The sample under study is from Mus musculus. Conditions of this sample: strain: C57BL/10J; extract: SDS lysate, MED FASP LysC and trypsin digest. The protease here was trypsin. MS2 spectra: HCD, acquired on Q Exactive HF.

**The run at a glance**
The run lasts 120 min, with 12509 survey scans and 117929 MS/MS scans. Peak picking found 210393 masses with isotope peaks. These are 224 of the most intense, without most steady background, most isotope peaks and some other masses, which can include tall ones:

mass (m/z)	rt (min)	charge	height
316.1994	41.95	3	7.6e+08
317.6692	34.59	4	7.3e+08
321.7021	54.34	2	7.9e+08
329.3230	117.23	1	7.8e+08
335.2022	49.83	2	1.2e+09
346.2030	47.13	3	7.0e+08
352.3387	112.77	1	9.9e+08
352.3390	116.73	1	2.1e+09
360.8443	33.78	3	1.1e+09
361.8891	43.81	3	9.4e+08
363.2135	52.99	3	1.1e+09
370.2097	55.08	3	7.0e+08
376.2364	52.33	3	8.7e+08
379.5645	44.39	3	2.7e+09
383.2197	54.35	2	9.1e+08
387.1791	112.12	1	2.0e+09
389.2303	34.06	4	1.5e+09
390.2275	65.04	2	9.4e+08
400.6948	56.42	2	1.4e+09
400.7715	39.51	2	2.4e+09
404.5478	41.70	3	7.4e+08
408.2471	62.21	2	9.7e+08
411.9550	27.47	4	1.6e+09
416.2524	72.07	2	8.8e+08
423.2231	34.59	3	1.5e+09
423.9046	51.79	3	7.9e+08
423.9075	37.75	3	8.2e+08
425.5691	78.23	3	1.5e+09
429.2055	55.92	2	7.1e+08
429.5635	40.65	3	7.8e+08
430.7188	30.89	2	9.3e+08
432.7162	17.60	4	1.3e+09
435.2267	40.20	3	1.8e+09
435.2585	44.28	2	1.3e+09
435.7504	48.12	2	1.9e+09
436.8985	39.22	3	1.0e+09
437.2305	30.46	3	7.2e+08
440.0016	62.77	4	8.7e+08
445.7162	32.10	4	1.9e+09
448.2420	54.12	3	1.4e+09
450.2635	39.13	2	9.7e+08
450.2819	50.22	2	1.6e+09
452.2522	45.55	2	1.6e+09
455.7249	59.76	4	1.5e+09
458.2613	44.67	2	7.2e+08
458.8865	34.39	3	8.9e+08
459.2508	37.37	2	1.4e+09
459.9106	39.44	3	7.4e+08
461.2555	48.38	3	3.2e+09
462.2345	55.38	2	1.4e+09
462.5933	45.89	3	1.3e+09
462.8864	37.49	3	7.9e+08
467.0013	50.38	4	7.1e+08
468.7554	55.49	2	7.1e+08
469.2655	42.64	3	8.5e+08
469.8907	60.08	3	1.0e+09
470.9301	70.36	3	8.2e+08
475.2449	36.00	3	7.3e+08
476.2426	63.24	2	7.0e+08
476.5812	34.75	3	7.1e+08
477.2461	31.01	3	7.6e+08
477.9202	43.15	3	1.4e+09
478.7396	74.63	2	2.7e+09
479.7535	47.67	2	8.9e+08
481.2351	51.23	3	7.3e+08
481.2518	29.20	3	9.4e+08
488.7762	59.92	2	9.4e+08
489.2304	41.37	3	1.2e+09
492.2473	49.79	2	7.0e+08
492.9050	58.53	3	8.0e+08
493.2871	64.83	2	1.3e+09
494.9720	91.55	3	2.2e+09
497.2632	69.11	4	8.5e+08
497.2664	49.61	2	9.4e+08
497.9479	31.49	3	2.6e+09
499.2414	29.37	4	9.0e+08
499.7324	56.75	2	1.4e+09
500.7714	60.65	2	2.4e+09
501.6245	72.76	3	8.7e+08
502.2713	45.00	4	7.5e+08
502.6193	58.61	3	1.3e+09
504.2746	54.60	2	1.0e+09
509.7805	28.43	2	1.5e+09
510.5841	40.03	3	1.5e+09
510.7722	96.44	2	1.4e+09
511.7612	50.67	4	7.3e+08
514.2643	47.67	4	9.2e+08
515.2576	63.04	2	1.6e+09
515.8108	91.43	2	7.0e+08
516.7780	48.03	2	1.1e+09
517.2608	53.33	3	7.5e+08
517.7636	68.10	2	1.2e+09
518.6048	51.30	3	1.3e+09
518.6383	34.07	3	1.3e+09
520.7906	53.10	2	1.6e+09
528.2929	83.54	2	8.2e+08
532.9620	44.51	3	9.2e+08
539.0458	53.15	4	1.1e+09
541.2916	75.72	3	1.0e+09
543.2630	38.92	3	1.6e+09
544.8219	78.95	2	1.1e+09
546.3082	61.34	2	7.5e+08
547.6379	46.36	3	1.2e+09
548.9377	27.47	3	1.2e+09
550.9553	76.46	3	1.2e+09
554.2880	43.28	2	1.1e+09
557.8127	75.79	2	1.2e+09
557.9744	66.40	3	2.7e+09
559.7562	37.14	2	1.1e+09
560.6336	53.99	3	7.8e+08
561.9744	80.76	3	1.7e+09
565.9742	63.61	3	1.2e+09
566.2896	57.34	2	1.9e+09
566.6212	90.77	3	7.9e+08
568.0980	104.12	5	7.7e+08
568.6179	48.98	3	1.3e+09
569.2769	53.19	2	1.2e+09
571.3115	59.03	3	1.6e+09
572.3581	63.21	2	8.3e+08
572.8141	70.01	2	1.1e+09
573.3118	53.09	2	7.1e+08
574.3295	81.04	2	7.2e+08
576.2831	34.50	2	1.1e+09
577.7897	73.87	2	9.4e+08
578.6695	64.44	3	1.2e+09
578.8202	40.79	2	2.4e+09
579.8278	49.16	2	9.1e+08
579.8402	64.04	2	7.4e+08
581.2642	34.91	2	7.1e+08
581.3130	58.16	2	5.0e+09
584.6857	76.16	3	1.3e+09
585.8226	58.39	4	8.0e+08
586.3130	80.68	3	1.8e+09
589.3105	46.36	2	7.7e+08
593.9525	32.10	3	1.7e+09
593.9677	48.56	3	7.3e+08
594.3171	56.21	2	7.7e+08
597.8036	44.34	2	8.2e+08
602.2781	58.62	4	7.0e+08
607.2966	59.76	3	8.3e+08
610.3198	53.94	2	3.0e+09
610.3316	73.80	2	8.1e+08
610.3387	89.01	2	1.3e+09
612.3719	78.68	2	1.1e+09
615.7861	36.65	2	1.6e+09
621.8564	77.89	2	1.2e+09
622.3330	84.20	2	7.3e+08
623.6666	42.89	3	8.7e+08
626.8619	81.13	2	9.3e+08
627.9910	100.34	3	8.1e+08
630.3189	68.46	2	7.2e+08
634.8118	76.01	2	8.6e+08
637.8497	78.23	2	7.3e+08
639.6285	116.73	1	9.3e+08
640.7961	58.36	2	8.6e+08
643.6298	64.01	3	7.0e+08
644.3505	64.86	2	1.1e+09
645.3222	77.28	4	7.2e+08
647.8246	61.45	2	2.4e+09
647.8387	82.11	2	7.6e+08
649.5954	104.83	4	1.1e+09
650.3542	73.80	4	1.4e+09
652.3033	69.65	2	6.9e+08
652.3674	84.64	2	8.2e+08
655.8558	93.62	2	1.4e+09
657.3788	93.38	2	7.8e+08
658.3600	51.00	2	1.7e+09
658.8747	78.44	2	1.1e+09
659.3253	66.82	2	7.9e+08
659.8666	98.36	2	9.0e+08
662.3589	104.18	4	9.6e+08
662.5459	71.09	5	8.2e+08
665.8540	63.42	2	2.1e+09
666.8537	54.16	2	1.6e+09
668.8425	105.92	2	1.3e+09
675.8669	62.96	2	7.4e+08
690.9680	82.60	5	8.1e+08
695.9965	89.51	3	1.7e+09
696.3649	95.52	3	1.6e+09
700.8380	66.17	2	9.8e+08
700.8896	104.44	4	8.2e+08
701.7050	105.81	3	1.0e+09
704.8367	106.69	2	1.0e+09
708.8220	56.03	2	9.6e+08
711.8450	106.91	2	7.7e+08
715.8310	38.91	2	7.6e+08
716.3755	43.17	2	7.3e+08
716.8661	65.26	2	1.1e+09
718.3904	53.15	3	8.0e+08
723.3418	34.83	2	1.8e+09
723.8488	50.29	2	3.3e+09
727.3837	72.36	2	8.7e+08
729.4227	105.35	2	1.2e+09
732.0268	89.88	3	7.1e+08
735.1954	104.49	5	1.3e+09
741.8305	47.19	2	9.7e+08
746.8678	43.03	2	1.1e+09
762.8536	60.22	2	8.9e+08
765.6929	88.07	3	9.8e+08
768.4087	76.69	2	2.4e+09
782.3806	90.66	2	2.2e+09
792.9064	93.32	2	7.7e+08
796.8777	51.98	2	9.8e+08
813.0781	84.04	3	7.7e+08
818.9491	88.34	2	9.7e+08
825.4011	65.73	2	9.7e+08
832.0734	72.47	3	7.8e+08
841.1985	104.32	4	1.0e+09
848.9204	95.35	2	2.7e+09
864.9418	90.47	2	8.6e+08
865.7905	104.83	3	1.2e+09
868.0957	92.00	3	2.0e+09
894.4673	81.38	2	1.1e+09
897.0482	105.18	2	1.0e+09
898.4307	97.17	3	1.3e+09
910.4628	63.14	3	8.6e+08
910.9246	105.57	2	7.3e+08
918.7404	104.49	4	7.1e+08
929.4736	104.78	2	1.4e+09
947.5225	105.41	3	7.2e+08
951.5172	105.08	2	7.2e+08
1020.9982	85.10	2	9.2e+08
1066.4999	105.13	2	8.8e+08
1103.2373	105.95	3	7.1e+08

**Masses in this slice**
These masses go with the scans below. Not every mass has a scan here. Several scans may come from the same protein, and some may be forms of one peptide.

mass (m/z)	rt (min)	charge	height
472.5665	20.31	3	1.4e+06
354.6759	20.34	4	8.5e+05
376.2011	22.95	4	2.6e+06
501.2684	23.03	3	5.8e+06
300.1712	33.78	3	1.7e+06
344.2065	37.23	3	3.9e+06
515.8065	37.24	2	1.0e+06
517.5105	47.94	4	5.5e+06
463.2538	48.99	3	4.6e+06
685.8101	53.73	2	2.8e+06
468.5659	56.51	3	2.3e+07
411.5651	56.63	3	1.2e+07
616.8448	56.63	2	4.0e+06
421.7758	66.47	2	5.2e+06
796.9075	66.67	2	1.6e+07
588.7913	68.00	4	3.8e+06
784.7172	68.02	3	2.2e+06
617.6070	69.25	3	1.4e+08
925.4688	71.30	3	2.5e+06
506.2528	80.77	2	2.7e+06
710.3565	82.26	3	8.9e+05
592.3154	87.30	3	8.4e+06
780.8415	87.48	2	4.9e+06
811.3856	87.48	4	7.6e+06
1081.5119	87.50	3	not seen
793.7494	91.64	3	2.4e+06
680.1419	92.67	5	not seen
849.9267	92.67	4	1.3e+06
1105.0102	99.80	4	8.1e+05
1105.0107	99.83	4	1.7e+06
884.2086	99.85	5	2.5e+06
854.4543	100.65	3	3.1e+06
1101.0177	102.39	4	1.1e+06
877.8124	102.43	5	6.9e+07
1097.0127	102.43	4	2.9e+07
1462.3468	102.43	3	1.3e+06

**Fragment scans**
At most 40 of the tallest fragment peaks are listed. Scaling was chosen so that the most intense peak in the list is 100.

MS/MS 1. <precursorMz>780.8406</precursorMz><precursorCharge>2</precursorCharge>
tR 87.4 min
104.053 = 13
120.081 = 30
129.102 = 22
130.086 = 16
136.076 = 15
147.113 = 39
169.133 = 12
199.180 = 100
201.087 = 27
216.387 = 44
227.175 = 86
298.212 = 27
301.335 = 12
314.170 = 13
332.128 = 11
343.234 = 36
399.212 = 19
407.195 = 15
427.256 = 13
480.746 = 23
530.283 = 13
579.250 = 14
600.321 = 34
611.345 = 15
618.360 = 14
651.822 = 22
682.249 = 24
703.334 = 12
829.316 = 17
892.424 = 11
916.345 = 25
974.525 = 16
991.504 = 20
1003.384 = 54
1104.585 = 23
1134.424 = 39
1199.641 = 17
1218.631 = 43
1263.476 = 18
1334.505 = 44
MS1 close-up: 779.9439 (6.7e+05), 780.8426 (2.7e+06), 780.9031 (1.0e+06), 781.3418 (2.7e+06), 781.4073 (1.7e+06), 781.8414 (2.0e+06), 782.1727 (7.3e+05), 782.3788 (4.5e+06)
Matched peaks:
| m/z | ion |
|---|---|
| 147.11 | y1 +K |
| 407.20 | y3 +ME |
| 682.25 | y6 +CGD |
| 829.32 | y7 +F |
| 916.35 | y8 +S |
| 1003.38 | y9 +S |
| 1134.42 | y10 +M |
| 1263.48 | y11 +E |
| 1334.51 | y12 +A |
| 227.18 | b2 +LL |
| 298.21 | b3 +A |
| 427.26 | b4 +E |
| 129.10 | y1-H2O |
| 130.09 | y1-NH3 |
| 199.18 | a2 |
| 201.09 | int(AE) |
| 314.17 | int(LAE) |
| 332.13 | int(AEM) |
| 104.05 | M immonium |
| 120.08 | F immonium |
Possible identities:
1) LLAEMSSFCGDMEK [99%]
Source protein: Apoptosis inhibitor 5 (Api5, O35841)

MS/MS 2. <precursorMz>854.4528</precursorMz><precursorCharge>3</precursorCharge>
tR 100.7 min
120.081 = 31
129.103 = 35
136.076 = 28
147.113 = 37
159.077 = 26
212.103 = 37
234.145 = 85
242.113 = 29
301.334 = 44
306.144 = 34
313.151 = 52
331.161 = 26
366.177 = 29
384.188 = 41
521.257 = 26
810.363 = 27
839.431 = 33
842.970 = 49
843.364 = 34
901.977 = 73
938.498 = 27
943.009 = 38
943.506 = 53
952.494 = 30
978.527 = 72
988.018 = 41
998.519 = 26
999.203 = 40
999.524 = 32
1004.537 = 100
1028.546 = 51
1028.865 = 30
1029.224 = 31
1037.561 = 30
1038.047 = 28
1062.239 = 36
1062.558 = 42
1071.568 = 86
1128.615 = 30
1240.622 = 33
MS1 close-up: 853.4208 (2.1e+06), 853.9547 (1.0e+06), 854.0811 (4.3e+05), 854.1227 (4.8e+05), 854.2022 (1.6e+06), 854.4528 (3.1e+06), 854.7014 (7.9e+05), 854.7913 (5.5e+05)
Matched peaks:
| m/z | ion |
|---|---|
| 147.11 | y1 +K |
| 842.97 | y15++ |
| 943.01 | y17++ +AE |
| 978.53 | y18++ +A |
| 1071.57 | y19++ +W |
| 306.14 | b3 +GFT |
| 129.10 | y1-H2O |
| 1062.56 | y19-H2O++ |
| 120.08 | F immonium |
| 943.51 | y17++ 13C |
Possible identities:
1) GFTLWAAEPGAARAMLLRQPFEK picked at isotope +1 [90%]
Source protein: Alpha-1-syntrophin (Snta1, Q61234)

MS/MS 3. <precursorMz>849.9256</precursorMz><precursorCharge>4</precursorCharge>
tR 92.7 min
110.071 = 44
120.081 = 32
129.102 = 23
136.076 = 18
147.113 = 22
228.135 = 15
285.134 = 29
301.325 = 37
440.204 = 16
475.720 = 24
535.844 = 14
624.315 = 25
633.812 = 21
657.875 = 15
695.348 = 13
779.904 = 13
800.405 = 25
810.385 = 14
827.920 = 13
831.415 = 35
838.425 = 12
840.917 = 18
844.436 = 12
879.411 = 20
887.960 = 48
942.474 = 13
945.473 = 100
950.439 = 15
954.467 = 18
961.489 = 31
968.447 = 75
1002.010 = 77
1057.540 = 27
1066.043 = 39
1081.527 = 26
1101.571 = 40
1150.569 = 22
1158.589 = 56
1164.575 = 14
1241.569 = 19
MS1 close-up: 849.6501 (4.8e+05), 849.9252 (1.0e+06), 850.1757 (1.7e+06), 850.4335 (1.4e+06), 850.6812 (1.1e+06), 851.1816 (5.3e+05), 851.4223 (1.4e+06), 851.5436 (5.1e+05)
Matched peaks:
| m/z | ion |
|---|---|
| 147.11 | y1 +K |
| 535.84 | y9++ |
| 657.88 | y11++ +ED |
| 779.90 | y13++ +ED |
| 831.42 | y14++ +C |
| 887.96 | y15++ +L |
| 945.47 | y16++ +D |
| 1002.01 | y17++ +L |
| 1066.04 | y18++ +Q |
| 1101.57 | y19++ +A |
| 1158.59 | y20++ +N |
| 285.13 | b2 +HF |
| 624.32 | b5 +PEL |
| 695.35 | b6 +A |
| 810.39 | b7 +D |
| 968.45 | b9 +SA |
| 1081.53 | b10 +I |
| 633.81 | b12++ +NA |
| 129.10 | y1-H2O |
| 1057.54 | y18-NH3++ |
| 879.41 | b8-H2O |
| 440.20 | b8-H2O++ |
| 950.44 | b9-H2O |
| 475.72 | b9-H2O++ |
| 228.14 | int(IN) |
| 110.07 | H immonium |
| 120.08 | F immonium |
Possible identities:
1) HFPELADSAINAQLDLCEDEDVSIRRQAIK [99%]
Source protein: Apoptosis inhibitor 5 (Api5, O35841)

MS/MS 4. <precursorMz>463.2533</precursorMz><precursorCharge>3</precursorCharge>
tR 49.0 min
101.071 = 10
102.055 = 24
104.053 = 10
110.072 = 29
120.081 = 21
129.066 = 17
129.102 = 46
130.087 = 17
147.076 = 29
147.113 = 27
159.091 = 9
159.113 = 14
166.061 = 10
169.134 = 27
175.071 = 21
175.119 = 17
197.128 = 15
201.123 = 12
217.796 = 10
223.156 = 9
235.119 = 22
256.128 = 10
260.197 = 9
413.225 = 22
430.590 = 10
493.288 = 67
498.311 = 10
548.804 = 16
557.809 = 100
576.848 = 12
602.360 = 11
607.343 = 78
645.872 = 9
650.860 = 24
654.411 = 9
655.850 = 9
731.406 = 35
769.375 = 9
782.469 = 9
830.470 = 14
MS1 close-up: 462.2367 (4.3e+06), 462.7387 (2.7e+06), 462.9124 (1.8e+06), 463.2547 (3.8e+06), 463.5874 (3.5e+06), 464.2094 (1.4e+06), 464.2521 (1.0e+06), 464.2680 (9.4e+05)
Matched peaks:
| m/z | ion |
|---|---|
| 175.12 | y1 +R |
| 493.29 | y7++ |
| 557.81 | y8++ +E |
| 607.34 | y9++ +V |
| 650.86 | y10++ +S |
| 175.07 | b2 +SS |
| 654.41 | y5-NH3 |
| 782.47 | y6-NH3 |
| 548.80 | y8-H2O++ |
| 256.13 | b3-H2O |
| 147.08 | a2 |
| 101.07 | Q immonium |
| 102.06 | E immonium |
| 159.09 | W immonium |
Possible identities:
1) SSVEWQIRQVR [99%]
Source protein: Argininosuccinate lyase (Asl, Q91YI0)

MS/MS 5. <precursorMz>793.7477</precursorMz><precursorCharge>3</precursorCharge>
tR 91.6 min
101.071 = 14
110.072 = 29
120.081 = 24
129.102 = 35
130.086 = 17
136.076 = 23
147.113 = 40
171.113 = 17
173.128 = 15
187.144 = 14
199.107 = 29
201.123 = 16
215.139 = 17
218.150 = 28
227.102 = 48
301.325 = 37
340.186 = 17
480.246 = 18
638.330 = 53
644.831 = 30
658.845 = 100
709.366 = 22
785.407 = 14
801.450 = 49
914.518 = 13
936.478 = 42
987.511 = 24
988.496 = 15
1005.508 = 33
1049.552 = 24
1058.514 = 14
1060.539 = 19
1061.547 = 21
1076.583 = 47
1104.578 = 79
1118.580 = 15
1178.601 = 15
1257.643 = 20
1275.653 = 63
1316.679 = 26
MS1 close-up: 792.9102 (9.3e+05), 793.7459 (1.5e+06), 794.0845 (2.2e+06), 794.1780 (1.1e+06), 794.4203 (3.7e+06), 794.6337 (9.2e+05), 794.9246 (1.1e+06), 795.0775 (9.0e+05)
Matched peaks:
| m/z | ion |
|---|---|
| 147.11 | y1 +K |
| 218.15 | y2 +A |
| 480.25 | y4 +FD |
| 936.48 | y8 |
| 1049.55 | y9 +L |
| 1178.60 | y10 +E |
| 1275.65 | y11 +P |
| 638.33 | y11++ |
| 1005.51 | b9 |
| 1104.58 | b10 +V |
| 129.10 | y1-H2O |
| 130.09 | y1-NH3 |
| 201.12 | y2-NH3 |
| 1257.64 | y11-H2O |
| 1076.58 | a10 |
| 187.14 | int(LT-CO) |
| 199.11 | int(PE-CO) |
| 215.14 | int(LT) |
| 227.10 | int(PE) |
| 340.19 | int(PEL) |
| 101.07 | Q immonium |
| 120.08 | F immonium |
| 136.08 | Y immonium |
Possible identities:
1) GSQQYRALTVPELTQQVFDAK [90%]
Source protein: Tubulin beta-5 chain (Tubb5, P99024)

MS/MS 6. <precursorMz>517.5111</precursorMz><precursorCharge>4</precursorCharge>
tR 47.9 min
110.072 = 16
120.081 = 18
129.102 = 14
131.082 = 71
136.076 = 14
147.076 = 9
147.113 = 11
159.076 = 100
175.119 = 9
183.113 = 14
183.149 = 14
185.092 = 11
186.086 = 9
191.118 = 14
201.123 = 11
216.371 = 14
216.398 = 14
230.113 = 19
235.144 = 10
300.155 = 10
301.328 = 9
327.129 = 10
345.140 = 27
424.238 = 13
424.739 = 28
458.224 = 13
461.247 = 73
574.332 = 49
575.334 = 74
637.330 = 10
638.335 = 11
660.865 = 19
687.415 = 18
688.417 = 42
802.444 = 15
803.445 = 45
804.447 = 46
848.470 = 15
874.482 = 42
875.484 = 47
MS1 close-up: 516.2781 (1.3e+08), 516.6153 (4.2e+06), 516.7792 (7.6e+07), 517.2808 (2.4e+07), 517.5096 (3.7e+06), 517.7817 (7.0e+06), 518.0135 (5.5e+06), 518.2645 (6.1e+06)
Matched peaks: no ion series assigned
Possible identities: unassigned
Seems to contain ions of: SAADLISQAR (2+), giving b2 159.08, y1 175.12, b3 230.11, b4 345.14, b5 458.22, y4 461.25, y5 574.33, y6 687.42, y7 802.44

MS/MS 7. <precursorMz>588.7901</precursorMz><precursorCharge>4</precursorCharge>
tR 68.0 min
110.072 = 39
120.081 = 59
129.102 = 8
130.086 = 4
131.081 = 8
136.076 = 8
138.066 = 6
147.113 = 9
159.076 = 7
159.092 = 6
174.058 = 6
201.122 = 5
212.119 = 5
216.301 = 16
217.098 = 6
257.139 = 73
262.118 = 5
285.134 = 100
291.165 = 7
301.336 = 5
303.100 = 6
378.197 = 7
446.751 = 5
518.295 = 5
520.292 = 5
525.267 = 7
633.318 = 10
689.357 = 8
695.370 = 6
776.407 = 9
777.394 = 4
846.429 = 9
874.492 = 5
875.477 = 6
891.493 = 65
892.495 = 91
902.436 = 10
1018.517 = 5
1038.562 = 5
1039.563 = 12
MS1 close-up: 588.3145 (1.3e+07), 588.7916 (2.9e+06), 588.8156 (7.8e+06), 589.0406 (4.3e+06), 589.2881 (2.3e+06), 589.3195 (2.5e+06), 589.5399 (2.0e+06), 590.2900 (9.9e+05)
Matched peaks:
| m/z | ion |
|---|---|
| 147.11 | y1 +K |
| 291.17 | y3 +GS |
| 518.30 | y5 +VQ |
| 633.32 | y6 +D |
| 846.43 | y8 +NV |
| 777.39 | y13++ |
| 902.44 | y15++ +SY |
| 262.12 | b2 +FN |
| 129.10 | y1-H2O |
| 130.09 | y1-NH3 |
| 110.07 | H immonium |
| 120.08 | F immonium |
| 136.08 | Y immonium |
| 159.09 | W immonium |
Possible identities:
1) FNSSISYDRHLWNVDVQGSK [90%]
Source protein: Argininosuccinate lyase (Asl, Q91YI0)

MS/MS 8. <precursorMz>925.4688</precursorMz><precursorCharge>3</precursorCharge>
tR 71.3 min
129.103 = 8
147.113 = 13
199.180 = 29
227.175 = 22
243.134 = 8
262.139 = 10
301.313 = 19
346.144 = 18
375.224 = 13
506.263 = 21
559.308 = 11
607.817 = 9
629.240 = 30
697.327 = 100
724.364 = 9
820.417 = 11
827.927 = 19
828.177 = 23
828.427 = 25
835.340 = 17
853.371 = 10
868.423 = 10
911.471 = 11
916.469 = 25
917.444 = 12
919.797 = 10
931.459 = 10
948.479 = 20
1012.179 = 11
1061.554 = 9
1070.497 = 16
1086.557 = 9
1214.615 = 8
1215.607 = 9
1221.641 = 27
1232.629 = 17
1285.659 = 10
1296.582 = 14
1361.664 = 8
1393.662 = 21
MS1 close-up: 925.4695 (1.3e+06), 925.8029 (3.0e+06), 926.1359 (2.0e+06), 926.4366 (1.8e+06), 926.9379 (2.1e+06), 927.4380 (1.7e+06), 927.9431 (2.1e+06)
Matched peaks:
| m/z | ion |
|---|---|
| 147.11 | y1 +K |
| 262.14 | y2 +D |
| 375.22 | y3 +L |
| 506.26 | y4 +M |
| 820.42 | y7 +NTV |
| 948.48 | y8 +Q |
| 1061.55 | y9 +I |
| 1232.63 | y11 +GN |
| 1361.66 | y12 +E |
| 227.18 | b2 +IL |
| 1086.56 | b9 |
| 1214.62 | b10 +Q |
| 607.82 | b10++ |
| 1285.66 | b11 +A |
| 129.10 | y1-H2O |
| 931.46 | y8-NH3 |
| 1215.61 | y11-NH3 |
| 199.18 | a2 |
| 919.80 | precursor-NH3+++ |
Possible identities:
1) ILENAQRFNQAQEGNIQNTVMLDK [99%]
Source protein: Signal transducer and activator of transcription 1 (Stat1, P42225)

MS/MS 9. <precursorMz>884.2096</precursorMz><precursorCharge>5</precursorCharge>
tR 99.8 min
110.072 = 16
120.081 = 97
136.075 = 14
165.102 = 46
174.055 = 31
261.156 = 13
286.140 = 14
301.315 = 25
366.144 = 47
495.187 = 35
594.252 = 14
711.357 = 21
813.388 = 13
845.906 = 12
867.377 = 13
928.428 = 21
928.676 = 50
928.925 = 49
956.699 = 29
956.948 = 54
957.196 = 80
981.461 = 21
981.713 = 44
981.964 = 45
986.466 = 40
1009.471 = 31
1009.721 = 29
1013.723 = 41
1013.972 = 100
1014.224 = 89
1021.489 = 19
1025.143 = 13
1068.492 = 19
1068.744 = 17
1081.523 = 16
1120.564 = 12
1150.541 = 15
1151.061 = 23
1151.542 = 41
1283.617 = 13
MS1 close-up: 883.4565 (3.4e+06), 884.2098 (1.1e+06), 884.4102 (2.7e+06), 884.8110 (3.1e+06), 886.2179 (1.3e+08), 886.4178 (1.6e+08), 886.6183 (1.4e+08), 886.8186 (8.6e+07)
Matched peaks:
| m/z | ion |
|---|---|
| 261.16 | y3 +GGK |
| 1151.06 | y21++ |
| 813.39 | y22+++ +H |
| 986.47 | y27+++ |
| 1081.52 | y30+++ +GID |
| 366.14 | b2 +FW(+31.99) |
| 495.19 | b3 +E |
| 594.25 | b4 +V |
| 1283.62 | y12-H2O |
| 286.14 | int(GID) |
| 110.07 | H immonium |
| 120.08 | F immonium |
| 136.08 | Y immonium |
Possible identities:
1) FW(+31.99)EVISDEHGIDPTGTYHGDSDLQLDRISVYYNEATGGK [40%]
2) none of these [60%]
Source protein: Tubulin beta-5 chain (Tubb5, P99024), if the peptide is right

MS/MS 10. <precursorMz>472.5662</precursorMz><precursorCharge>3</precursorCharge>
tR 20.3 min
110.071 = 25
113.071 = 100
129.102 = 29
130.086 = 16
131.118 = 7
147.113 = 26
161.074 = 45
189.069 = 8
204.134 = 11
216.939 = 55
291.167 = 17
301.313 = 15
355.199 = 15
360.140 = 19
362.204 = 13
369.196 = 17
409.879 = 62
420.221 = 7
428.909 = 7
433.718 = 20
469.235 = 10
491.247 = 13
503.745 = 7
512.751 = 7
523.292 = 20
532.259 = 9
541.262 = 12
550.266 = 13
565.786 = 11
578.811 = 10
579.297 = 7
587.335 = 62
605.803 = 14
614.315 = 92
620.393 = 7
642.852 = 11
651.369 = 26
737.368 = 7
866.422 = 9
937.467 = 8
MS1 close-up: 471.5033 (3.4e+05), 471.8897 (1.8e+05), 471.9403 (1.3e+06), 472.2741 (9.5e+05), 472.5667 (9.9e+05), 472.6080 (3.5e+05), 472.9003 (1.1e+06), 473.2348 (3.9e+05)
Matched peaks:
| m/z | ion |
|---|---|
| 147.11 | y1 +K |
| 204.13 | y2 +G |
| 291.17 | y3 +S |
| 362.20 | y4 +A |
| 491.25 | y5 +E |
| 565.79 | y10++ |
| 614.32 | y11++ +P |
| 409.88 | y11+++ |
| 189.07 | b2 +GM |
| 129.10 | y1-H2O |
| 130.09 | y1-NH3 |
| 605.80 | y11-NH3++ |
| 161.07 | a2 |
| 110.07 | H immonium |
Possible identities:
1) GMPFRQAHEASGK [99%]
Source protein: Argininosuccinate lyase (Asl, Q91YI0)

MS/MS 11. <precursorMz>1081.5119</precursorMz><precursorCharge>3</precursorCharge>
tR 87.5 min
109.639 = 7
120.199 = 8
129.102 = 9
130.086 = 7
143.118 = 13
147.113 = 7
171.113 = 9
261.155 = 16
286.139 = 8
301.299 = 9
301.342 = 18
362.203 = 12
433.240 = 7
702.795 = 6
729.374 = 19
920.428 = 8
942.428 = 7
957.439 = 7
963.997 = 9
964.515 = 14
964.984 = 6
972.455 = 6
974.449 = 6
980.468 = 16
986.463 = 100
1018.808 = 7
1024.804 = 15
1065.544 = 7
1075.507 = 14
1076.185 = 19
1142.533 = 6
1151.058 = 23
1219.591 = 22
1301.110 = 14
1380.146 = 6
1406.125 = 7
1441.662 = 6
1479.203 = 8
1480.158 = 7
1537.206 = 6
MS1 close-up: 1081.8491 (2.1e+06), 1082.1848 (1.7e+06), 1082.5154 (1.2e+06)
Matched peaks:
| m/z | ion |
|---|---|
| 147.11 | y1 +K |
| 261.16 | y3 +GG |
| 362.20 | y4 +T |
| 433.24 | y5 +A |
| 729.37 | y13++ |
| 964.00 | y17++ |
| 1151.06 | y21++ |
| 1219.59 | y22++ +H |
| 1301.11 | y23++ +Y |
| 1380.15 | y25++ +GT |
| 1479.20 | y27++ +PT |
| 986.46 | y27+++ |
| 1024.80 | y28+++ +D |
| 171.11 | b2 +GI |
| 286.14 | b3 +D |
| 942.43 | b9 |
| 129.10 | y1-H2O |
| 130.09 | y1-NH3 |
| 1142.53 | y21-NH3++ |
| 143.12 | a2 |
| 1075.51 | precursor-H2O+++ |
Possible identities:
1) GIDPTGTYHGDSDLQLDRISVYYNEATGGK [90%]
Source protein: Tubulin beta-5 chain (Tubb5, P99024)

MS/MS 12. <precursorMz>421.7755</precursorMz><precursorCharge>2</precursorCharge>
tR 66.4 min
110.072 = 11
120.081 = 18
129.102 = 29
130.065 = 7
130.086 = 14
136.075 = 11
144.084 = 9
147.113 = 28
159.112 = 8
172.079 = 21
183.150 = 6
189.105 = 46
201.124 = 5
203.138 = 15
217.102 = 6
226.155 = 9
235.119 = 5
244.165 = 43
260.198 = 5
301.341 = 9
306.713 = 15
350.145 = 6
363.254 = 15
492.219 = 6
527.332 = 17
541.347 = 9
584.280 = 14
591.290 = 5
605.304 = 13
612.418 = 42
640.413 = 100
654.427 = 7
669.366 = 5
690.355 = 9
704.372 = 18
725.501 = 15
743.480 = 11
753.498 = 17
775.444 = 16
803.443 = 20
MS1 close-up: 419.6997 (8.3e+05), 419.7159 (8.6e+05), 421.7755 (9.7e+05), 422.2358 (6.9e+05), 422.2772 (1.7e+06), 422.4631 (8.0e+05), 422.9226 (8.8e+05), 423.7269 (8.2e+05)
Matched peaks:
| m/z | ion |
|---|---|
| 203.14 | y2 +LA |
| 743.48 | y7 |
| 201.12 | b2 +VT |
| 527.33 | b5 +RLG |
| 640.41 | b6 +L |
| 753.50 | b7 +L |
| 612.42 | a6 |
| 725.50 | a7 |
Possible identities:
1) VTRLGLLA [99%]
Source protein: Alpha-1-syntrophin (Snta1, Q61234)

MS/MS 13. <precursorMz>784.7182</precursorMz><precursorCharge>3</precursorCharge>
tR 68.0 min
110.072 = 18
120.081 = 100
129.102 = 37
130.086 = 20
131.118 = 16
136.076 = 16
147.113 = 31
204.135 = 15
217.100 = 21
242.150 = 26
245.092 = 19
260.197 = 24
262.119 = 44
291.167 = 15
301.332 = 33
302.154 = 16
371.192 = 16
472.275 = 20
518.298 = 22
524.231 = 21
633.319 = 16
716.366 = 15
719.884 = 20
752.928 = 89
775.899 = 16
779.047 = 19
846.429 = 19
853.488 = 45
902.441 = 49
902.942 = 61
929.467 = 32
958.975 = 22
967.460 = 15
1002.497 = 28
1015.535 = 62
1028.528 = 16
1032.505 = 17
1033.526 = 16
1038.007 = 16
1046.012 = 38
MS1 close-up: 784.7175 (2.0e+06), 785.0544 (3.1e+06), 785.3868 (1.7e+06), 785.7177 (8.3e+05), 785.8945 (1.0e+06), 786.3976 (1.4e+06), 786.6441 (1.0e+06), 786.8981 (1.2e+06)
The same neutral mass as scan 7, in a different charge state and at about the same time. Shared peaks include that scan's b2, y1, y3, y5, y6, y8 and y15++.
Matched peaks:
| m/z | ion |
|---|---|
| 147.11 | y1 +K |
| 291.17 | y3 +GS |
| 518.30 | y5 +VQ |
| 633.32 | y6 +D |
| 846.43 | y8 +NV |
| 1032.51 | y9 +W |
| 719.88 | y12++ +RHL |
| 902.44 | y15++ +SYD |
| 958.98 | y16++ +I |
| 1002.50 | y17++ +S |
| 1046.01 | y18++ +S |
| 262.12 | b2 +FN |
| 967.46 | b16++ |
| 129.10 | y1-H2O |
| 130.09 | y1-NH3 |
| 245.09 | b2-NH3 |
| 779.05 | precursor-NH3+++ |
| 110.07 | H immonium |
| 120.08 | F immonium |
| 136.08 | Y immonium |
| 902.94 | y15++ 13C |
Possible identities:
1) FNSSISYDRHLWNVDVQGSK [99%]
Source protein: Argininosuccinate lyase (Asl, Q91YI0)

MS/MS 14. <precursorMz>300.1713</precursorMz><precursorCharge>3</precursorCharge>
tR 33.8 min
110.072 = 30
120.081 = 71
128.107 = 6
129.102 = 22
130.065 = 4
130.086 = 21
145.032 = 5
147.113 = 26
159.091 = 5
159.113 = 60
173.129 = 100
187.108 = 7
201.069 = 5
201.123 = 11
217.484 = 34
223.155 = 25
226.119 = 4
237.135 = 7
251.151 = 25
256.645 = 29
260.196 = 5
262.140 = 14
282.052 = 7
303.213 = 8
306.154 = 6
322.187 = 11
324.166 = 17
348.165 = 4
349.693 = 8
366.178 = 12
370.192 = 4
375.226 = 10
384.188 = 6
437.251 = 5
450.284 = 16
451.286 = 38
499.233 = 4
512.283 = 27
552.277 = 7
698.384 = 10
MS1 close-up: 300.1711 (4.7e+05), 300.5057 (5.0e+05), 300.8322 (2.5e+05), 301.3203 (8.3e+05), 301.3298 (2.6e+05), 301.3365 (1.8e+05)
Matched peaks:
| m/z | ion |
|---|---|
| 147.11 | y1 +K |
| 262.14 | y2 +D |
| 375.23 | y3 +I |
| 512.28 | y4 +H |
| 256.65 | y4++ |
| 698.38 | y6 +SV |
| 349.69 | y6++ |
| 201.12 | b2 +SL |
| 129.10 | y1-H2O |
| 130.09 | y1-NH3 |
| 173.13 | a2 |
| 159.11 | int(SV-CO) |
| 187.11 | int(SV) |
| 223.16 | int(HI-CO) |
| 237.14 | int(VH) |
| 251.15 | int(HI) |
| 306.15 | int(SVH-H2O) |
| 324.17 | int(SVH) |
| 366.18 | int(HID) |
| 437.25 | int(LSVH) |
| 110.07 | H immonium |
Possible identities:
1) SLSVHIDK [99%]
Source protein: Alpha-1-syntrophin (Snta1, Q61234)

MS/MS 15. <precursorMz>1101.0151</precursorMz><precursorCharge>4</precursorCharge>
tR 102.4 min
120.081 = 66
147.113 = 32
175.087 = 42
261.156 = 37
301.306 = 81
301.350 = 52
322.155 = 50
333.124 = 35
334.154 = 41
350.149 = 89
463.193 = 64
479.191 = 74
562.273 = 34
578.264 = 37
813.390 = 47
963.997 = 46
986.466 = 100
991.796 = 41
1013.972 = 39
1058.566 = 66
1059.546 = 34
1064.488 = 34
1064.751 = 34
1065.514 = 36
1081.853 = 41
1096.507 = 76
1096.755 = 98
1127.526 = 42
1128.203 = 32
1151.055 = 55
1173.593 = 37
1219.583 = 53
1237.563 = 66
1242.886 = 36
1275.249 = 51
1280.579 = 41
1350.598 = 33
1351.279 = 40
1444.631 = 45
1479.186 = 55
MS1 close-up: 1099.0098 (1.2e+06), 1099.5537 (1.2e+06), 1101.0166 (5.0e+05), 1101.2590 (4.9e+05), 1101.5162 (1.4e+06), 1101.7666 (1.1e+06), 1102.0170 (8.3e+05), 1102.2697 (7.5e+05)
Matched peaks:
| m/z | ion |
|---|---|
| 147.11 | y1 +K |
| 261.16 | y3 +GG |
| 562.27 | y6 +EAT |
| 964.00 | y17++ |
| 1151.06 | y21++ |
| 1219.58 | y22++ +H |
| 813.39 | y22+++ |
| 1479.19 | y27++ |
| 986.47 | y27+++ |
| 1237.56 | y34+++ |
| 1275.25 | y35+++ +I |
| 1351.28 | y37+++ +EV |
| 350.15 | b2 +FW(+15.99) |
| 479.19 | b3 +E |
| 578.26 | b4 +V |
| 1444.63 | b12 |
| 1280.58 | b33+++ |
| 322.16 | a2 |
| 1096.51 | precursor-H2O++++ |
| 1096.76 | precursor-NH3++++ |
| 120.08 | F immonium |
Possible identities:
1) FW(+15.99)EVISDEHGIDPTGTYHGDSDLQLDRISVYYNEATGGK [40%]
2) none of these [60%]
Source protein: Tubulin beta-5 chain (Tubb5, P99024), if the peptide is right

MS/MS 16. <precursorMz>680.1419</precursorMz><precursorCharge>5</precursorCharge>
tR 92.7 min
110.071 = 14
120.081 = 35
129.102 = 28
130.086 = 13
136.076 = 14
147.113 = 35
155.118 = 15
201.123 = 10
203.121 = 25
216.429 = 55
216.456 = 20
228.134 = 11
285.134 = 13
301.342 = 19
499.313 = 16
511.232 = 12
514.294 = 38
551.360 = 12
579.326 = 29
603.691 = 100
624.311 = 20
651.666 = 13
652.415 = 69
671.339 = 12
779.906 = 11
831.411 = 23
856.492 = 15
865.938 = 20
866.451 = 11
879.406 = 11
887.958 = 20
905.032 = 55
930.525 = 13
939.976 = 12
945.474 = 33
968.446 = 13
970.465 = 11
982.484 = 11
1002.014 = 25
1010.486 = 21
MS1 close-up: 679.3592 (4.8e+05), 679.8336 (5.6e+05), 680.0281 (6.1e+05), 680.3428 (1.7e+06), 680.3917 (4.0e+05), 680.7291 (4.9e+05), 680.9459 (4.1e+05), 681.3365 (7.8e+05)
Same neutral mass as scan 3, in a different charge state and at about the same time. Shared peaks include that scan's b5, b9, y1, y13++, y14++, y15++, y16++ and y17++.
Matched peaks:
| m/z | ion |
|---|---|
| 147.11 | y1 +K |
| 779.91 | y13++ |
| 831.41 | y14++ +C |
| 887.96 | y15++ +L |
| 945.47 | y16++ +D |
| 1002.01 | y17++ +L |
| 285.13 | b2 +HF |
| 511.23 | b4 +PE |
| 624.31 | b5 +L |
| 968.45 | b9 |
| 129.10 | y1-H2O |
| 130.09 | y1-NH3 |
| 879.41 | b8-H2O |
| 110.07 | H immonium |
| 120.08 | F immonium |
Possible identities:
1) HFPELADSAINAQLDLCEDEDVSIRRQAIK [90%]
Source protein: Apoptosis inhibitor 5 (Api5, O35841)

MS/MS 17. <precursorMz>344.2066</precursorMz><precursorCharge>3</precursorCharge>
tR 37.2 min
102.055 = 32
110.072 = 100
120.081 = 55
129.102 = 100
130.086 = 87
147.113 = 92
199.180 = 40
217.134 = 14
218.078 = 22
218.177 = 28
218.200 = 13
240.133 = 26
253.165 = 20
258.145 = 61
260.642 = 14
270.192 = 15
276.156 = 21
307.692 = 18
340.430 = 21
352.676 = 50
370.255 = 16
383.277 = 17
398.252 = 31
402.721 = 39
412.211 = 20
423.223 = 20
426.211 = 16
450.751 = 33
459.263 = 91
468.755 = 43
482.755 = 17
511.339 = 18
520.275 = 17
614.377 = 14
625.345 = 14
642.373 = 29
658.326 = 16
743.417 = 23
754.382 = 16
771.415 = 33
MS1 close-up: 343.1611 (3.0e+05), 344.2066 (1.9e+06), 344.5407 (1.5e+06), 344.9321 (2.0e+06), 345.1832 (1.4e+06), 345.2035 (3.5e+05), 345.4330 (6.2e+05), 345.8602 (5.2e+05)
Matched peaks:
| m/z | ion |
|---|---|
| 147.11 | y1 +K |
| 276.16 | y2 +E |
| 423.22 | y3 +F |
| 520.28 | y4 +P |
| 260.64 | y4++ |
| 402.72 | y6++ +RQ |
| 459.26 | y7++ +L |
| 383.28 | b3 +LLR |
| 511.34 | b4 +Q |
| 129.10 | y1-H2O |
| 130.09 | y1-NH3 |
| 258.15 | y2-H2O |
| 450.75 | y7-NH3++ |
| 199.18 | a2 |
| 270.19 | int(LR) |
| 398.25 | int(LRQ) |
| 102.06 | E immonium |
| 120.08 | F immonium |
Possible identities:
1) LLRQPFEK [99%]
Source protein: Alpha-1-syntrophin (Snta1, Q61234)

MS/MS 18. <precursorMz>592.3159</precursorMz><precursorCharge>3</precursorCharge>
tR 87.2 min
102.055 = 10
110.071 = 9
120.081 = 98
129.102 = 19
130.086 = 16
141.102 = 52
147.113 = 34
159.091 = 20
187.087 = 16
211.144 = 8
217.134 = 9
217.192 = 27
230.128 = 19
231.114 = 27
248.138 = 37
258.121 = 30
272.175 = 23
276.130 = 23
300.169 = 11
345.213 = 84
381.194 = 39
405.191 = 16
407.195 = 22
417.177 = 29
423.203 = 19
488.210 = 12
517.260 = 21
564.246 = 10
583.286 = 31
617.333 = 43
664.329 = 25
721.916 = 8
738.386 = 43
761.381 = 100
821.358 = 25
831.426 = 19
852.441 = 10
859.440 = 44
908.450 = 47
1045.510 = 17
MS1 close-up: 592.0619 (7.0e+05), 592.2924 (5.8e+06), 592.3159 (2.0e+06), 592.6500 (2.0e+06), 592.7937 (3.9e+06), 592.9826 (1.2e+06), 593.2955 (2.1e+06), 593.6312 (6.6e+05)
Matched peaks:
| m/z | ion |
|---|---|
| 147.11 | y1 +K |
| 407.20 | y3 +ME |
| 617.33 | y5 +PI |
| 831.43 | y7 +VD |
| 738.39 | y14++ |
| 300.17 | b2 +LW |
| 129.10 | y1-H2O |
| 130.09 | y1-NH3 |
| 272.18 | a2 |
| 102.06 | E immonium |
| 120.08 | F immonium |
| 159.09 | W immonium |
Possible identities:
1) LWGGRFVGAVDPIMEK [90%]
Source protein: Argininosuccinate lyase (Asl, Q91YI0)
Likely also present: QFFPFGDPTK (2+), giving y3 345.21, b3 423.20, y5 517.26, y6 664.33, y7 761.38, y8 908.45

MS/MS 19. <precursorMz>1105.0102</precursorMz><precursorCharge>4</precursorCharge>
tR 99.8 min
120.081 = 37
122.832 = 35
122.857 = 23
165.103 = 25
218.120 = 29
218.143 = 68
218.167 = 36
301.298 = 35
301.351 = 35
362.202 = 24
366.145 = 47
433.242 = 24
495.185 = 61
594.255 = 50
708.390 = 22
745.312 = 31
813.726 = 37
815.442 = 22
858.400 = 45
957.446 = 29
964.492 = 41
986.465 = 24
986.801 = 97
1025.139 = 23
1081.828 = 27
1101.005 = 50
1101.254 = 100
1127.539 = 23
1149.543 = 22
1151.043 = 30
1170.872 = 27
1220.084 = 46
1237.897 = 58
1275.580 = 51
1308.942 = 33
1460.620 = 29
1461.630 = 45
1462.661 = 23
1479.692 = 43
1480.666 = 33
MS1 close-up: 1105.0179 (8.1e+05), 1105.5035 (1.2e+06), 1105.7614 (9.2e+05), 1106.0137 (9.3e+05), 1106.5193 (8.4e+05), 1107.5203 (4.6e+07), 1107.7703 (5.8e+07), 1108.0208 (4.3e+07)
Matched peaks:
| m/z | ion |
|---|---|
| 362.20 | y4 |
| 433.24 | y5 +A |
| 1151.04 | y21++ |
| 986.47 | y27+++ |
| 366.15 | b2 +FW(+31.99) |
| 495.19 | b3 +E |
| 594.26 | b4 +V |
| 1460.62 | b12 |
| 1480.67 | b26++ |
| 120.08 | F immonium |
| 1461.63 | b12 13C |
Possible identities:
1) FW(+31.99)EVISDEHGIDPTGTYHGDSDLQLDRISVYYNEATGGK [40%]
2) none of these [60%]
Source protein: Tubulin beta-5 chain (Tubb5, P99024), if the peptide is right

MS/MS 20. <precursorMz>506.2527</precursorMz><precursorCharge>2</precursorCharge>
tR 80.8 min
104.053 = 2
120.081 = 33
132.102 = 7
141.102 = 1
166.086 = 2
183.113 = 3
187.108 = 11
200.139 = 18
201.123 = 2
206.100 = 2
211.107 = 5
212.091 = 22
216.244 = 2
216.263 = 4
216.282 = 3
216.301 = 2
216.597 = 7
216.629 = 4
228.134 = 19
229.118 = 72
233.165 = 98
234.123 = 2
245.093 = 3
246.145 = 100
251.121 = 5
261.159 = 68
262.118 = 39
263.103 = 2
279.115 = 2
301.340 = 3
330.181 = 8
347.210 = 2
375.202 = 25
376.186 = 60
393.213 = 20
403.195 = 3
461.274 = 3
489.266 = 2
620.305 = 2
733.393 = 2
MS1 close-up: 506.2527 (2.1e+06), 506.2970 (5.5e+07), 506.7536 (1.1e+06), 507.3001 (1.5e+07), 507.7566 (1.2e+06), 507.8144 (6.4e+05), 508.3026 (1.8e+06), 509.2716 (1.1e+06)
Matched peaks:
| m/z | ion |
|---|---|
| 261.16 | y2 +NK |
| 376.19 | y3 +D |
| 489.27 | y4 +L |
| 620.31 | y5 +M |
| 733.39 | y6 +L |
| 279.12 | b2 +MF |
| 251.12 | a2 |
| 104.05 | M immonium |
| 120.08 | F immonium |
Possible identities:
1) MFLMLDNK [99%]
Source protein: Signal transducer and activator of transcription 1 (Stat1, P42225)

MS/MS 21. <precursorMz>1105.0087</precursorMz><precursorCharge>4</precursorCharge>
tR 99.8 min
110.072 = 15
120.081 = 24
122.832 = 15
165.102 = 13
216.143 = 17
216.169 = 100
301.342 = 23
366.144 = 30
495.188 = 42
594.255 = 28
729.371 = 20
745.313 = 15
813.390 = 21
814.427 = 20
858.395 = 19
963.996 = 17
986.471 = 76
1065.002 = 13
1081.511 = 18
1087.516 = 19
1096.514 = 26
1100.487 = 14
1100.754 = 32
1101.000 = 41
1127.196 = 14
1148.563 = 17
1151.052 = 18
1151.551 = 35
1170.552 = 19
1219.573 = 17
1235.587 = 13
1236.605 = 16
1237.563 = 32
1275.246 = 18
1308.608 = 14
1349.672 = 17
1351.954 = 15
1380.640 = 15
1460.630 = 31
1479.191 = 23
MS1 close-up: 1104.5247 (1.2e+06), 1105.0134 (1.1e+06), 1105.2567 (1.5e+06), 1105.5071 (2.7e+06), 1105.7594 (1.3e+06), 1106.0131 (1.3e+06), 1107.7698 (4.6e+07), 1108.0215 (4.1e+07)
Matched peaks:
| m/z | ion |
|---|---|
| 729.37 | y13++ |
| 964.00 | y17++ |
| 1151.05 | y21++ |
| 1219.57 | y22++ +H |
| 813.39 | y22+++ |
| 1479.19 | y27++ |
| 986.47 | y27+++ |
| 1081.51 | y30+++ +GID |
| 1127.20 | y31+++ +H |
| 1237.56 | y34+++ +SDE |
| 366.14 | b2 +FW(+31.99) |
| 495.19 | b3 +E |
| 594.26 | b4 +V |
| 1460.63 | b12 |
| 1100.75 | precursor-NH3++++ |
| 110.07 | H immonium |
| 120.08 | F immonium |
| 1101.00 | precursor-NH3++++ 13C |
| 1151.55 | y21++ 13C |
Possible identities:
1) FW(+31.99)EVISDEHGIDPTGTYHGDSDLQLDRISVYYNEATGGK [40%]
2) none of these [60%]
Source protein: Tubulin beta-5 chain (Tubb5, P99024), if the peptide is right

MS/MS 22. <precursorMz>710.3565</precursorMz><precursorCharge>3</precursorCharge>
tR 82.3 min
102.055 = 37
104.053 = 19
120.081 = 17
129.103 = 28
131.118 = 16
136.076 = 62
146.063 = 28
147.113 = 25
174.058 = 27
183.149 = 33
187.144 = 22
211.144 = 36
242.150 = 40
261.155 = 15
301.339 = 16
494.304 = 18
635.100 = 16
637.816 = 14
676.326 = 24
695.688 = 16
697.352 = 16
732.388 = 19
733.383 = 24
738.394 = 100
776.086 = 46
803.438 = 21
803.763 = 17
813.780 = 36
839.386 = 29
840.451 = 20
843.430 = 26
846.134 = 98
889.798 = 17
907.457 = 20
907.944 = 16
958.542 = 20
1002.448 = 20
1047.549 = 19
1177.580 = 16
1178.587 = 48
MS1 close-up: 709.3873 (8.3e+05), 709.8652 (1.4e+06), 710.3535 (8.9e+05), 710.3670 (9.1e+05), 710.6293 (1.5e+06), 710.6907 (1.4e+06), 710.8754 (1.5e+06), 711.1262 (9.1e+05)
Matched peaks:
| m/z | ion |
|---|---|
| 147.11 | y1 +K |
| 261.16 | y3 +GG |
| 676.33 | y7 |
| 839.39 | y8 +Y |
| 1002.45 | y9 +Y |
| 843.43 | y15++ |
| 907.46 | y16++ +Q |
| 129.10 | y1-H2O |
| 102.06 | E immonium |
| 136.08 | Y immonium |
Possible identities:
1) SDLQLDRISVYYNEATGGK [90%]
Source protein: Tubulin beta-5 chain (Tubb5, P99024)

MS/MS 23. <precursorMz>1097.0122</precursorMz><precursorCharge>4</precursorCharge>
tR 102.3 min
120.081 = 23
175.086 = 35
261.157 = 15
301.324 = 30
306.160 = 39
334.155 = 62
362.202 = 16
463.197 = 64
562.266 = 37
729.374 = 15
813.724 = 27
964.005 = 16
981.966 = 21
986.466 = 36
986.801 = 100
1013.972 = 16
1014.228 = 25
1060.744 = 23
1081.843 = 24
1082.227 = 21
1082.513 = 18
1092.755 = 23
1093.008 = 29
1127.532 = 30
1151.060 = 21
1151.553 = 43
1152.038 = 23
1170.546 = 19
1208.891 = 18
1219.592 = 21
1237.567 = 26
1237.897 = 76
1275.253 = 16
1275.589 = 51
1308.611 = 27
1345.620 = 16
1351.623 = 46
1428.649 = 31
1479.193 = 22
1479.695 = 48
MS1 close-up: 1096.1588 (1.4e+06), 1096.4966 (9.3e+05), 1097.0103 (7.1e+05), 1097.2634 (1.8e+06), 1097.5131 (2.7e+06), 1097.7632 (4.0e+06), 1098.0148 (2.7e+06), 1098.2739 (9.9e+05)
Compared with scan 11, the neutral mass is about 1142.51 Da heavier. The peaks in common include scan 11's y3, y4, y13++, y17++, y21++, y22++, y27++ and y27+++. Shifted by that mass: scan 11's b3 to 1428.65 (b12 here).
Matched peaks:
| m/z | ion |
|---|---|
| 261.16 | y3 +GGK |
| 362.20 | y4 +T |
| 729.37 | y13++ |
| 964.01 | y17++ |
| 1151.06 | y21++ |
| 1219.59 | y22++ +H |
| 1351.62 | y24++ +TY |
| 1479.19 | y27++ +PTG |
| 986.47 | y27+++ |
| 1237.57 | y34+++ |
| 334.16 | b2 +FW |
| 463.20 | b3 +E |
| 562.27 | b4 +V |
| 1428.65 | b12 |
| 1275.25 | b33+++ |
| 1170.55 | y11-H2O |
| 306.16 | a2 |
| 1092.76 | precursor-NH3++++ |
| 120.08 | F immonium |
| 986.80 | y27+++ 13C |
| 1093.01 | precursor-NH3++++ 13C |
| 1151.55 | y21++ 13C |
| 1237.90 | y34+++ 13C |
| 1275.59 | b33+++ 13C |
| 1479.70 | y27++ 13C |
Possible identities:
1) FWEVISDEHGIDPTGTYHGDSDLQLDRISVYYNEATGGK [90%]
Source protein: Tubulin beta-5 chain (Tubb5, P99024)

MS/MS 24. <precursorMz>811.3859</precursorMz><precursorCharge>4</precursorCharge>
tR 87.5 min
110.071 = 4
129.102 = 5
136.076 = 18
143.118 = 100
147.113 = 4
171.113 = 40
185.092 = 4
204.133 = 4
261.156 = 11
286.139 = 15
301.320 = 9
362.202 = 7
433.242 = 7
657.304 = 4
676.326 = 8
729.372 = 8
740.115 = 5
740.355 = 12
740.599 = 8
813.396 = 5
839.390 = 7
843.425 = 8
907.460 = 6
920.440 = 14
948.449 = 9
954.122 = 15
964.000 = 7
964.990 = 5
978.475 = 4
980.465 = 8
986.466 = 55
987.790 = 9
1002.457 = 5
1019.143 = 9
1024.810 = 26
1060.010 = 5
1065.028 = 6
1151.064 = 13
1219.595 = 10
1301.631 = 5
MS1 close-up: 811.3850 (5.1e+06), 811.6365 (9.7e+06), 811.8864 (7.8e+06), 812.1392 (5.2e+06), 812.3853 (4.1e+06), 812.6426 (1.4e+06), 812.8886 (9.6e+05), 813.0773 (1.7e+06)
Same neutral mass as scan 11, in a different charge state and at about the same time. The peaks in common include that scan's y4, y5, y13++, y17++, y21++, y22++, y27+++ and y28+++.
Matched peaks:
| m/z | ion |
|---|---|
| 147.11 | y1 +K |
| 204.13 | y2 +G |
| 261.16 | y3 +G |
| 362.20 | y4 +T |
| 433.24 | y5 +A |
| 676.33 | y7 +NE |
| 839.39 | y8 +Y |
| 1002.46 | y9 +Y |
| 1301.63 | y12 +ISV |
| 729.37 | y13++ +R |
| 843.43 | y15++ +LD |
| 907.46 | y16++ +Q |
| 964.00 | y17++ +L |
| 1065.03 | y19++ +SD |
| 1151.06 | y21++ +GD |
| 1219.60 | y22++ +H |
| 813.40 | y22+++ |
| 920.44 | y25+++ +GTY |
| 954.12 | y26+++ +T |
| 986.47 | y27+++ +P |
| 1024.81 | y28+++ +D |
| 171.11 | b2 +GI |
| 286.14 | b3 +D |
| 129.10 | y1-H2O |
| 143.12 | a2 |
| 110.07 | H immonium |
| 136.08 | Y immonium |
Possible identities:
1) GIDPTGTYHGDSDLQLDRISVYYNEATGGK [99%]
Source protein: Tubulin beta-5 chain (Tubb5, P99024)

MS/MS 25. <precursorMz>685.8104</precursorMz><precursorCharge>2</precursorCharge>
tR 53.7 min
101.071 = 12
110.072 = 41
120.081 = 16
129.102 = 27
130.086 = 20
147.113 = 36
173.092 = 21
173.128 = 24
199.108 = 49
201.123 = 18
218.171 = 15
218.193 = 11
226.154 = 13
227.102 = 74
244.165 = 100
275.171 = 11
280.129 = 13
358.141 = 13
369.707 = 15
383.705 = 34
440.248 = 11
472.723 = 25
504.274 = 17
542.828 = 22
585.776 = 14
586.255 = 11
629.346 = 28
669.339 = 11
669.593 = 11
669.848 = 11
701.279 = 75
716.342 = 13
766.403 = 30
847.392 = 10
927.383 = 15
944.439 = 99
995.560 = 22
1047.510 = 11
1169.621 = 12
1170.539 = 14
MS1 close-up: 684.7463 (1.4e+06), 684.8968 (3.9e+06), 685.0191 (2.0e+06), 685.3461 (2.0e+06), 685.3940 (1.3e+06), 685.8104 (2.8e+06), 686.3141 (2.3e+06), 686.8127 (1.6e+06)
Matched peaks:
| m/z | ion |
|---|---|
| 147.11 | y1 +K |
| 244.17 | y2 +P |
| 716.34 | y6 |
| 847.39 | y7 +M |
| 944.44 | y8 +P |
| 472.72 | y8++ |
| 1170.54 | y10 +PE |
| 585.78 | y10++ |
| 129.10 | y1-H2O |
| 130.09 | y1-NH3 |
| 226.15 | y2-H2O |
| 280.13 | b3-H2O |
| 173.09 | a2 |
| 358.14 | int(EPM) |
| 586.26 | int(PMELD) |
| 701.28 | int(PMELDD) |
Possible identities:
1) EAPEPMELDDPK [99%]
Source protein: Signal transducer and activator of transcription 1 (Stat1, P42225)

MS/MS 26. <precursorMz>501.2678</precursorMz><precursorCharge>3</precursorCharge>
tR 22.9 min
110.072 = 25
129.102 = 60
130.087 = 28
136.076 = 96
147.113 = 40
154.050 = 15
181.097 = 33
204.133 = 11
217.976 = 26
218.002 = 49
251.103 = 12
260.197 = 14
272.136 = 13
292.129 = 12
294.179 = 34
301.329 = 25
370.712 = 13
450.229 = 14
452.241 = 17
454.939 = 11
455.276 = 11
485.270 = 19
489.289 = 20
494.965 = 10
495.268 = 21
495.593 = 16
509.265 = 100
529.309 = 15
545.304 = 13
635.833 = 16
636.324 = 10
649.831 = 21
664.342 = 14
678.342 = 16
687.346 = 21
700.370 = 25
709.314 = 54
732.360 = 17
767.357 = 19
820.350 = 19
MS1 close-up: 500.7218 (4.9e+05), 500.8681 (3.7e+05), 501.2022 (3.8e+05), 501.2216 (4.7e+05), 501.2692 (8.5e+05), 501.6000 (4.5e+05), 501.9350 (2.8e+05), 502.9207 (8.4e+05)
Matched peaks:
| m/z | ion |
|---|---|
| 147.11 | y1 +K |
| 204.13 | y2 +G |
| 485.27 | y5 +PPS |
| 272.14 | b2 +RD |
| 370.71 | b6++ |
| 452.24 | b7++ +Y |
| 509.27 | b8++ +N |
| 649.83 | b11++ +PPS |
| 678.34 | b12++ +G |
| 129.10 | y1-H2O |
| 130.09 | y1-NH3 |
| 664.34 | y12-H2O++ |
| 495.27 | precursor-H2O+++ |
| 495.59 | precursor-NH3+++ |
| 136.08 | Y immonium |
Possible identities:
1) RDARQIYNPPSGK [99%]
Source protein: Apoptosis inhibitor 5 (Api5, O35841)

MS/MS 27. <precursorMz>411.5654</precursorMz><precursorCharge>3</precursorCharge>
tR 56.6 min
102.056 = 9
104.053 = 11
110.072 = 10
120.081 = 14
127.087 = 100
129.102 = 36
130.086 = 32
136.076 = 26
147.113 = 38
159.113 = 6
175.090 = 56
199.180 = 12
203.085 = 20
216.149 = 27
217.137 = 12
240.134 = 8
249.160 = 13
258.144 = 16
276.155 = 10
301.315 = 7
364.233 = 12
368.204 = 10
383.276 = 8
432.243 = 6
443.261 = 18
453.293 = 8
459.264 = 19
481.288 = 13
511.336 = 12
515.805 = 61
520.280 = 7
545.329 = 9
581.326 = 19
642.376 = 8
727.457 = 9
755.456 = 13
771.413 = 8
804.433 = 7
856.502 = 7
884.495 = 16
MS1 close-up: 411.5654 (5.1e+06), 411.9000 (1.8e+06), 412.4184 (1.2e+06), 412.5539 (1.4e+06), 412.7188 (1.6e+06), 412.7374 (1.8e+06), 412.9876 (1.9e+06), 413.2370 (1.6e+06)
Compared with scan 17, the neutral mass is about 202.08 Da heavier. Recurring here: that scan's y1, y2, y4 and y7++.
Matched peaks:
| m/z | ion |
|---|---|
| 147.11 | y1 +K |
| 276.16 | y2 +E |
| 520.28 | y4 +PF |
| 804.43 | y6 +RQ |
| 459.26 | y7++ +L |
| 515.81 | y8++ +L |
| 581.33 | y9++ +M |
| 203.09 | b2 +AM |
| 129.10 | y1-H2O |
| 130.09 | y1-NH3 |
| 258.14 | y2-H2O |
| 175.09 | a2 |
| 383.28 | int(LLR) |
| 511.34 | int(LLRQ) |
| 102.06 | E immonium |
| 104.05 | M immonium |
| 120.08 | F immonium |
Possible identities:
1) AMLLRQPFEK [99%]
Source protein: Alpha-1-syntrophin (Snta1, Q61234)

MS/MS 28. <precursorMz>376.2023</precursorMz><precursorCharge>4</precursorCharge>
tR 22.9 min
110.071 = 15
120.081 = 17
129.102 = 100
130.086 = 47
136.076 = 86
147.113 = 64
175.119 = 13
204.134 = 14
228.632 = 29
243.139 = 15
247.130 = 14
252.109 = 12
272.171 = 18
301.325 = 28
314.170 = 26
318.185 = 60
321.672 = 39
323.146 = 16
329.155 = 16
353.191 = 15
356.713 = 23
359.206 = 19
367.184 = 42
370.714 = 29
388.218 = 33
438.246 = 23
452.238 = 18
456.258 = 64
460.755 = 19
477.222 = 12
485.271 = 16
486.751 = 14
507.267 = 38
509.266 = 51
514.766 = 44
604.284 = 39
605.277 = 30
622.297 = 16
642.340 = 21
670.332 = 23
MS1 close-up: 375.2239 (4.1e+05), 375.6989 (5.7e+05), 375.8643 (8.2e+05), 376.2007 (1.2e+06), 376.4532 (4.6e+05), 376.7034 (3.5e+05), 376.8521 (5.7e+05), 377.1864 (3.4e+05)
Same neutral mass as scan 26, in a different charge state and at about the same time. Shared peaks include scan 26's b6++, b7++, b8++, y1, y2 and y5.
Matched peaks:
| m/z | ion |
|---|---|
| 147.11 | y1 +K |
| 204.13 | y2 +G |
| 388.22 | y4 +PS |
| 485.27 | y5 +P |
| 243.14 | y5++ |
| 314.17 | b5++ |
| 370.71 | b6++ +I |
| 452.24 | b7++ +Y |
| 509.27 | b8++ +N |
| 129.10 | y1-H2O |
| 130.09 | y1-NH3 |
| 136.08 | Y immonium |
Possible identities:
1) RDARQIYNPPSGK [99%]
Source protein: Apoptosis inhibitor 5 (Api5, O35841)

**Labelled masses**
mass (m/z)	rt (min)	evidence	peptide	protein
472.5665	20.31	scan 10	GMPFRQAHEASGK	Asl
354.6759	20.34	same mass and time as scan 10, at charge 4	GMPFRQAHEASGK	Asl
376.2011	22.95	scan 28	RDARQIYNPPSGK	Api5
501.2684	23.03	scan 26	RDARQIYNPPSGK	Api5
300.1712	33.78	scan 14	SLSVHIDK	Snta1
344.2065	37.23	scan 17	LLRQPFEK	Snta1
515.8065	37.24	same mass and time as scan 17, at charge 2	LLRQPFEK	Snta1
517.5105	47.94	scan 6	unassigned	-
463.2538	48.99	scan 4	SSVEWQIRQVR	Asl
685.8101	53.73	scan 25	EAPEPMELDDPK	Stat1
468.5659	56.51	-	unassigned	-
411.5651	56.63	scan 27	AMLLRQPFEK	Snta1
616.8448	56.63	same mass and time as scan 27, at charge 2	AMLLRQPFEK	Snta1
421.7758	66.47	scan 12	VTRLGLLA	Snta1
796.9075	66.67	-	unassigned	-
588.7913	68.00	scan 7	FNSSISYDRHLWNVDVQGSK	Asl
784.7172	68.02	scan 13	FNSSISYDRHLWNVDVQGSK	Asl
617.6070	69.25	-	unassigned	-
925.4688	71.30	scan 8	ILENAQRFNQAQEGNIQNTVMLDK	Stat1
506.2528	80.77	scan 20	MFLMLDNK	Stat1
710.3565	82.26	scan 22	SDLQLDRISVYYNEATGGK	Tubb5
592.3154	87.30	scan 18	LWGGRFVGAVDPIMEK	Asl
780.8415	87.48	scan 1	LLAEMSSFCGDMEK	Api5
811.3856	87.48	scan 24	GIDPTGTYHGDSDLQLDRISVYYNEATGGK	Tubb5
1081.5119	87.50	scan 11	GIDPTGTYHGDSDLQLDRISVYYNEATGGK	Tubb5
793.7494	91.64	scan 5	GSQQYRALTVPELTQQVFDAK	Tubb5
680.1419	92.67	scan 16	HFPELADSAINAQLDLCEDEDVSIRRQAIK	Api5
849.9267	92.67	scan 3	HFPELADSAINAQLDLCEDEDVSIRRQAIK	Api5
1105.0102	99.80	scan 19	FW(+31.99)EVISDEHGIDPTGTYHGDSDLQLDRISVYYNEATGGK (only a guess)	Tubb5, if the peptide is right
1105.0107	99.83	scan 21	FW(+31.99)EVISDEHGIDPTGTYHGDSDLQLDRISVYYNEATGGK (only a guess)	Tubb5, if the peptide is right
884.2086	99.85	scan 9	FW(+31.99)EVISDEHGIDPTGTYHGDSDLQLDRISVYYNEATGGK (only a guess)	Tubb5, if the peptide is right
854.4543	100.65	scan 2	GFTLWAAEPGAARAMLLRQPFEK picked at isotope +1	Snta1
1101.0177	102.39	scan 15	FW(+15.99)EVISDEHGIDPTGTYHGDSDLQLDRISVYYNEATGGK (only a guess)	Tubb5, if the peptide is right
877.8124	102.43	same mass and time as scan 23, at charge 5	FWEVISDEHGIDPTGTYHGDSDLQLDRISVYYNEATGGK	Tubb5
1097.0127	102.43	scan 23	FWEVISDEHGIDPTGTYHGDSDLQLDRISVYYNEATGGK	Tubb5
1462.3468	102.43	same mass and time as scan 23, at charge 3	FWEVISDEHGIDPTGTYHGDSDLQLDRISVYYNEATGGK	Tubb5

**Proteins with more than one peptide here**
- Scans 1, 3, 16, 26 and 28: 3 peptides of Apoptosis inhibitor 5 (Api5, O35841). These scans cover residues 55-84, 289-302 and 475-487 of its 504 residues.
- Scans 2, 12, 14, 17 and 27: 5 peptides of Alpha-1-syntrophin (Snta1, Q61234). These scans cover residues 420-450 and 496-503 of its 503 residues.
- Scans 4, 7, 10, 13 and 18: 4 peptides of Argininosuccinate lyase (Asl, Q91YI0). These scans cover residues 8-43, 381-393 and 446-456 of its 464 residues.
- Scans 5, 11, 22, 23 and 24: 4 peptides of Tubulin beta-5 chain (Tubb5, P99024). These scans cover residues 20-58 and 277-297 of its 444 residues. Scans 9, 15, 19 and 21 may belong here too.
- Scans 8, 20 and 25: 3 peptides of Signal transducer and activator of transcription 1 (Stat1, P42225). These scans cover residues 115-138, 202-209 and 686-697 of its 749 residues.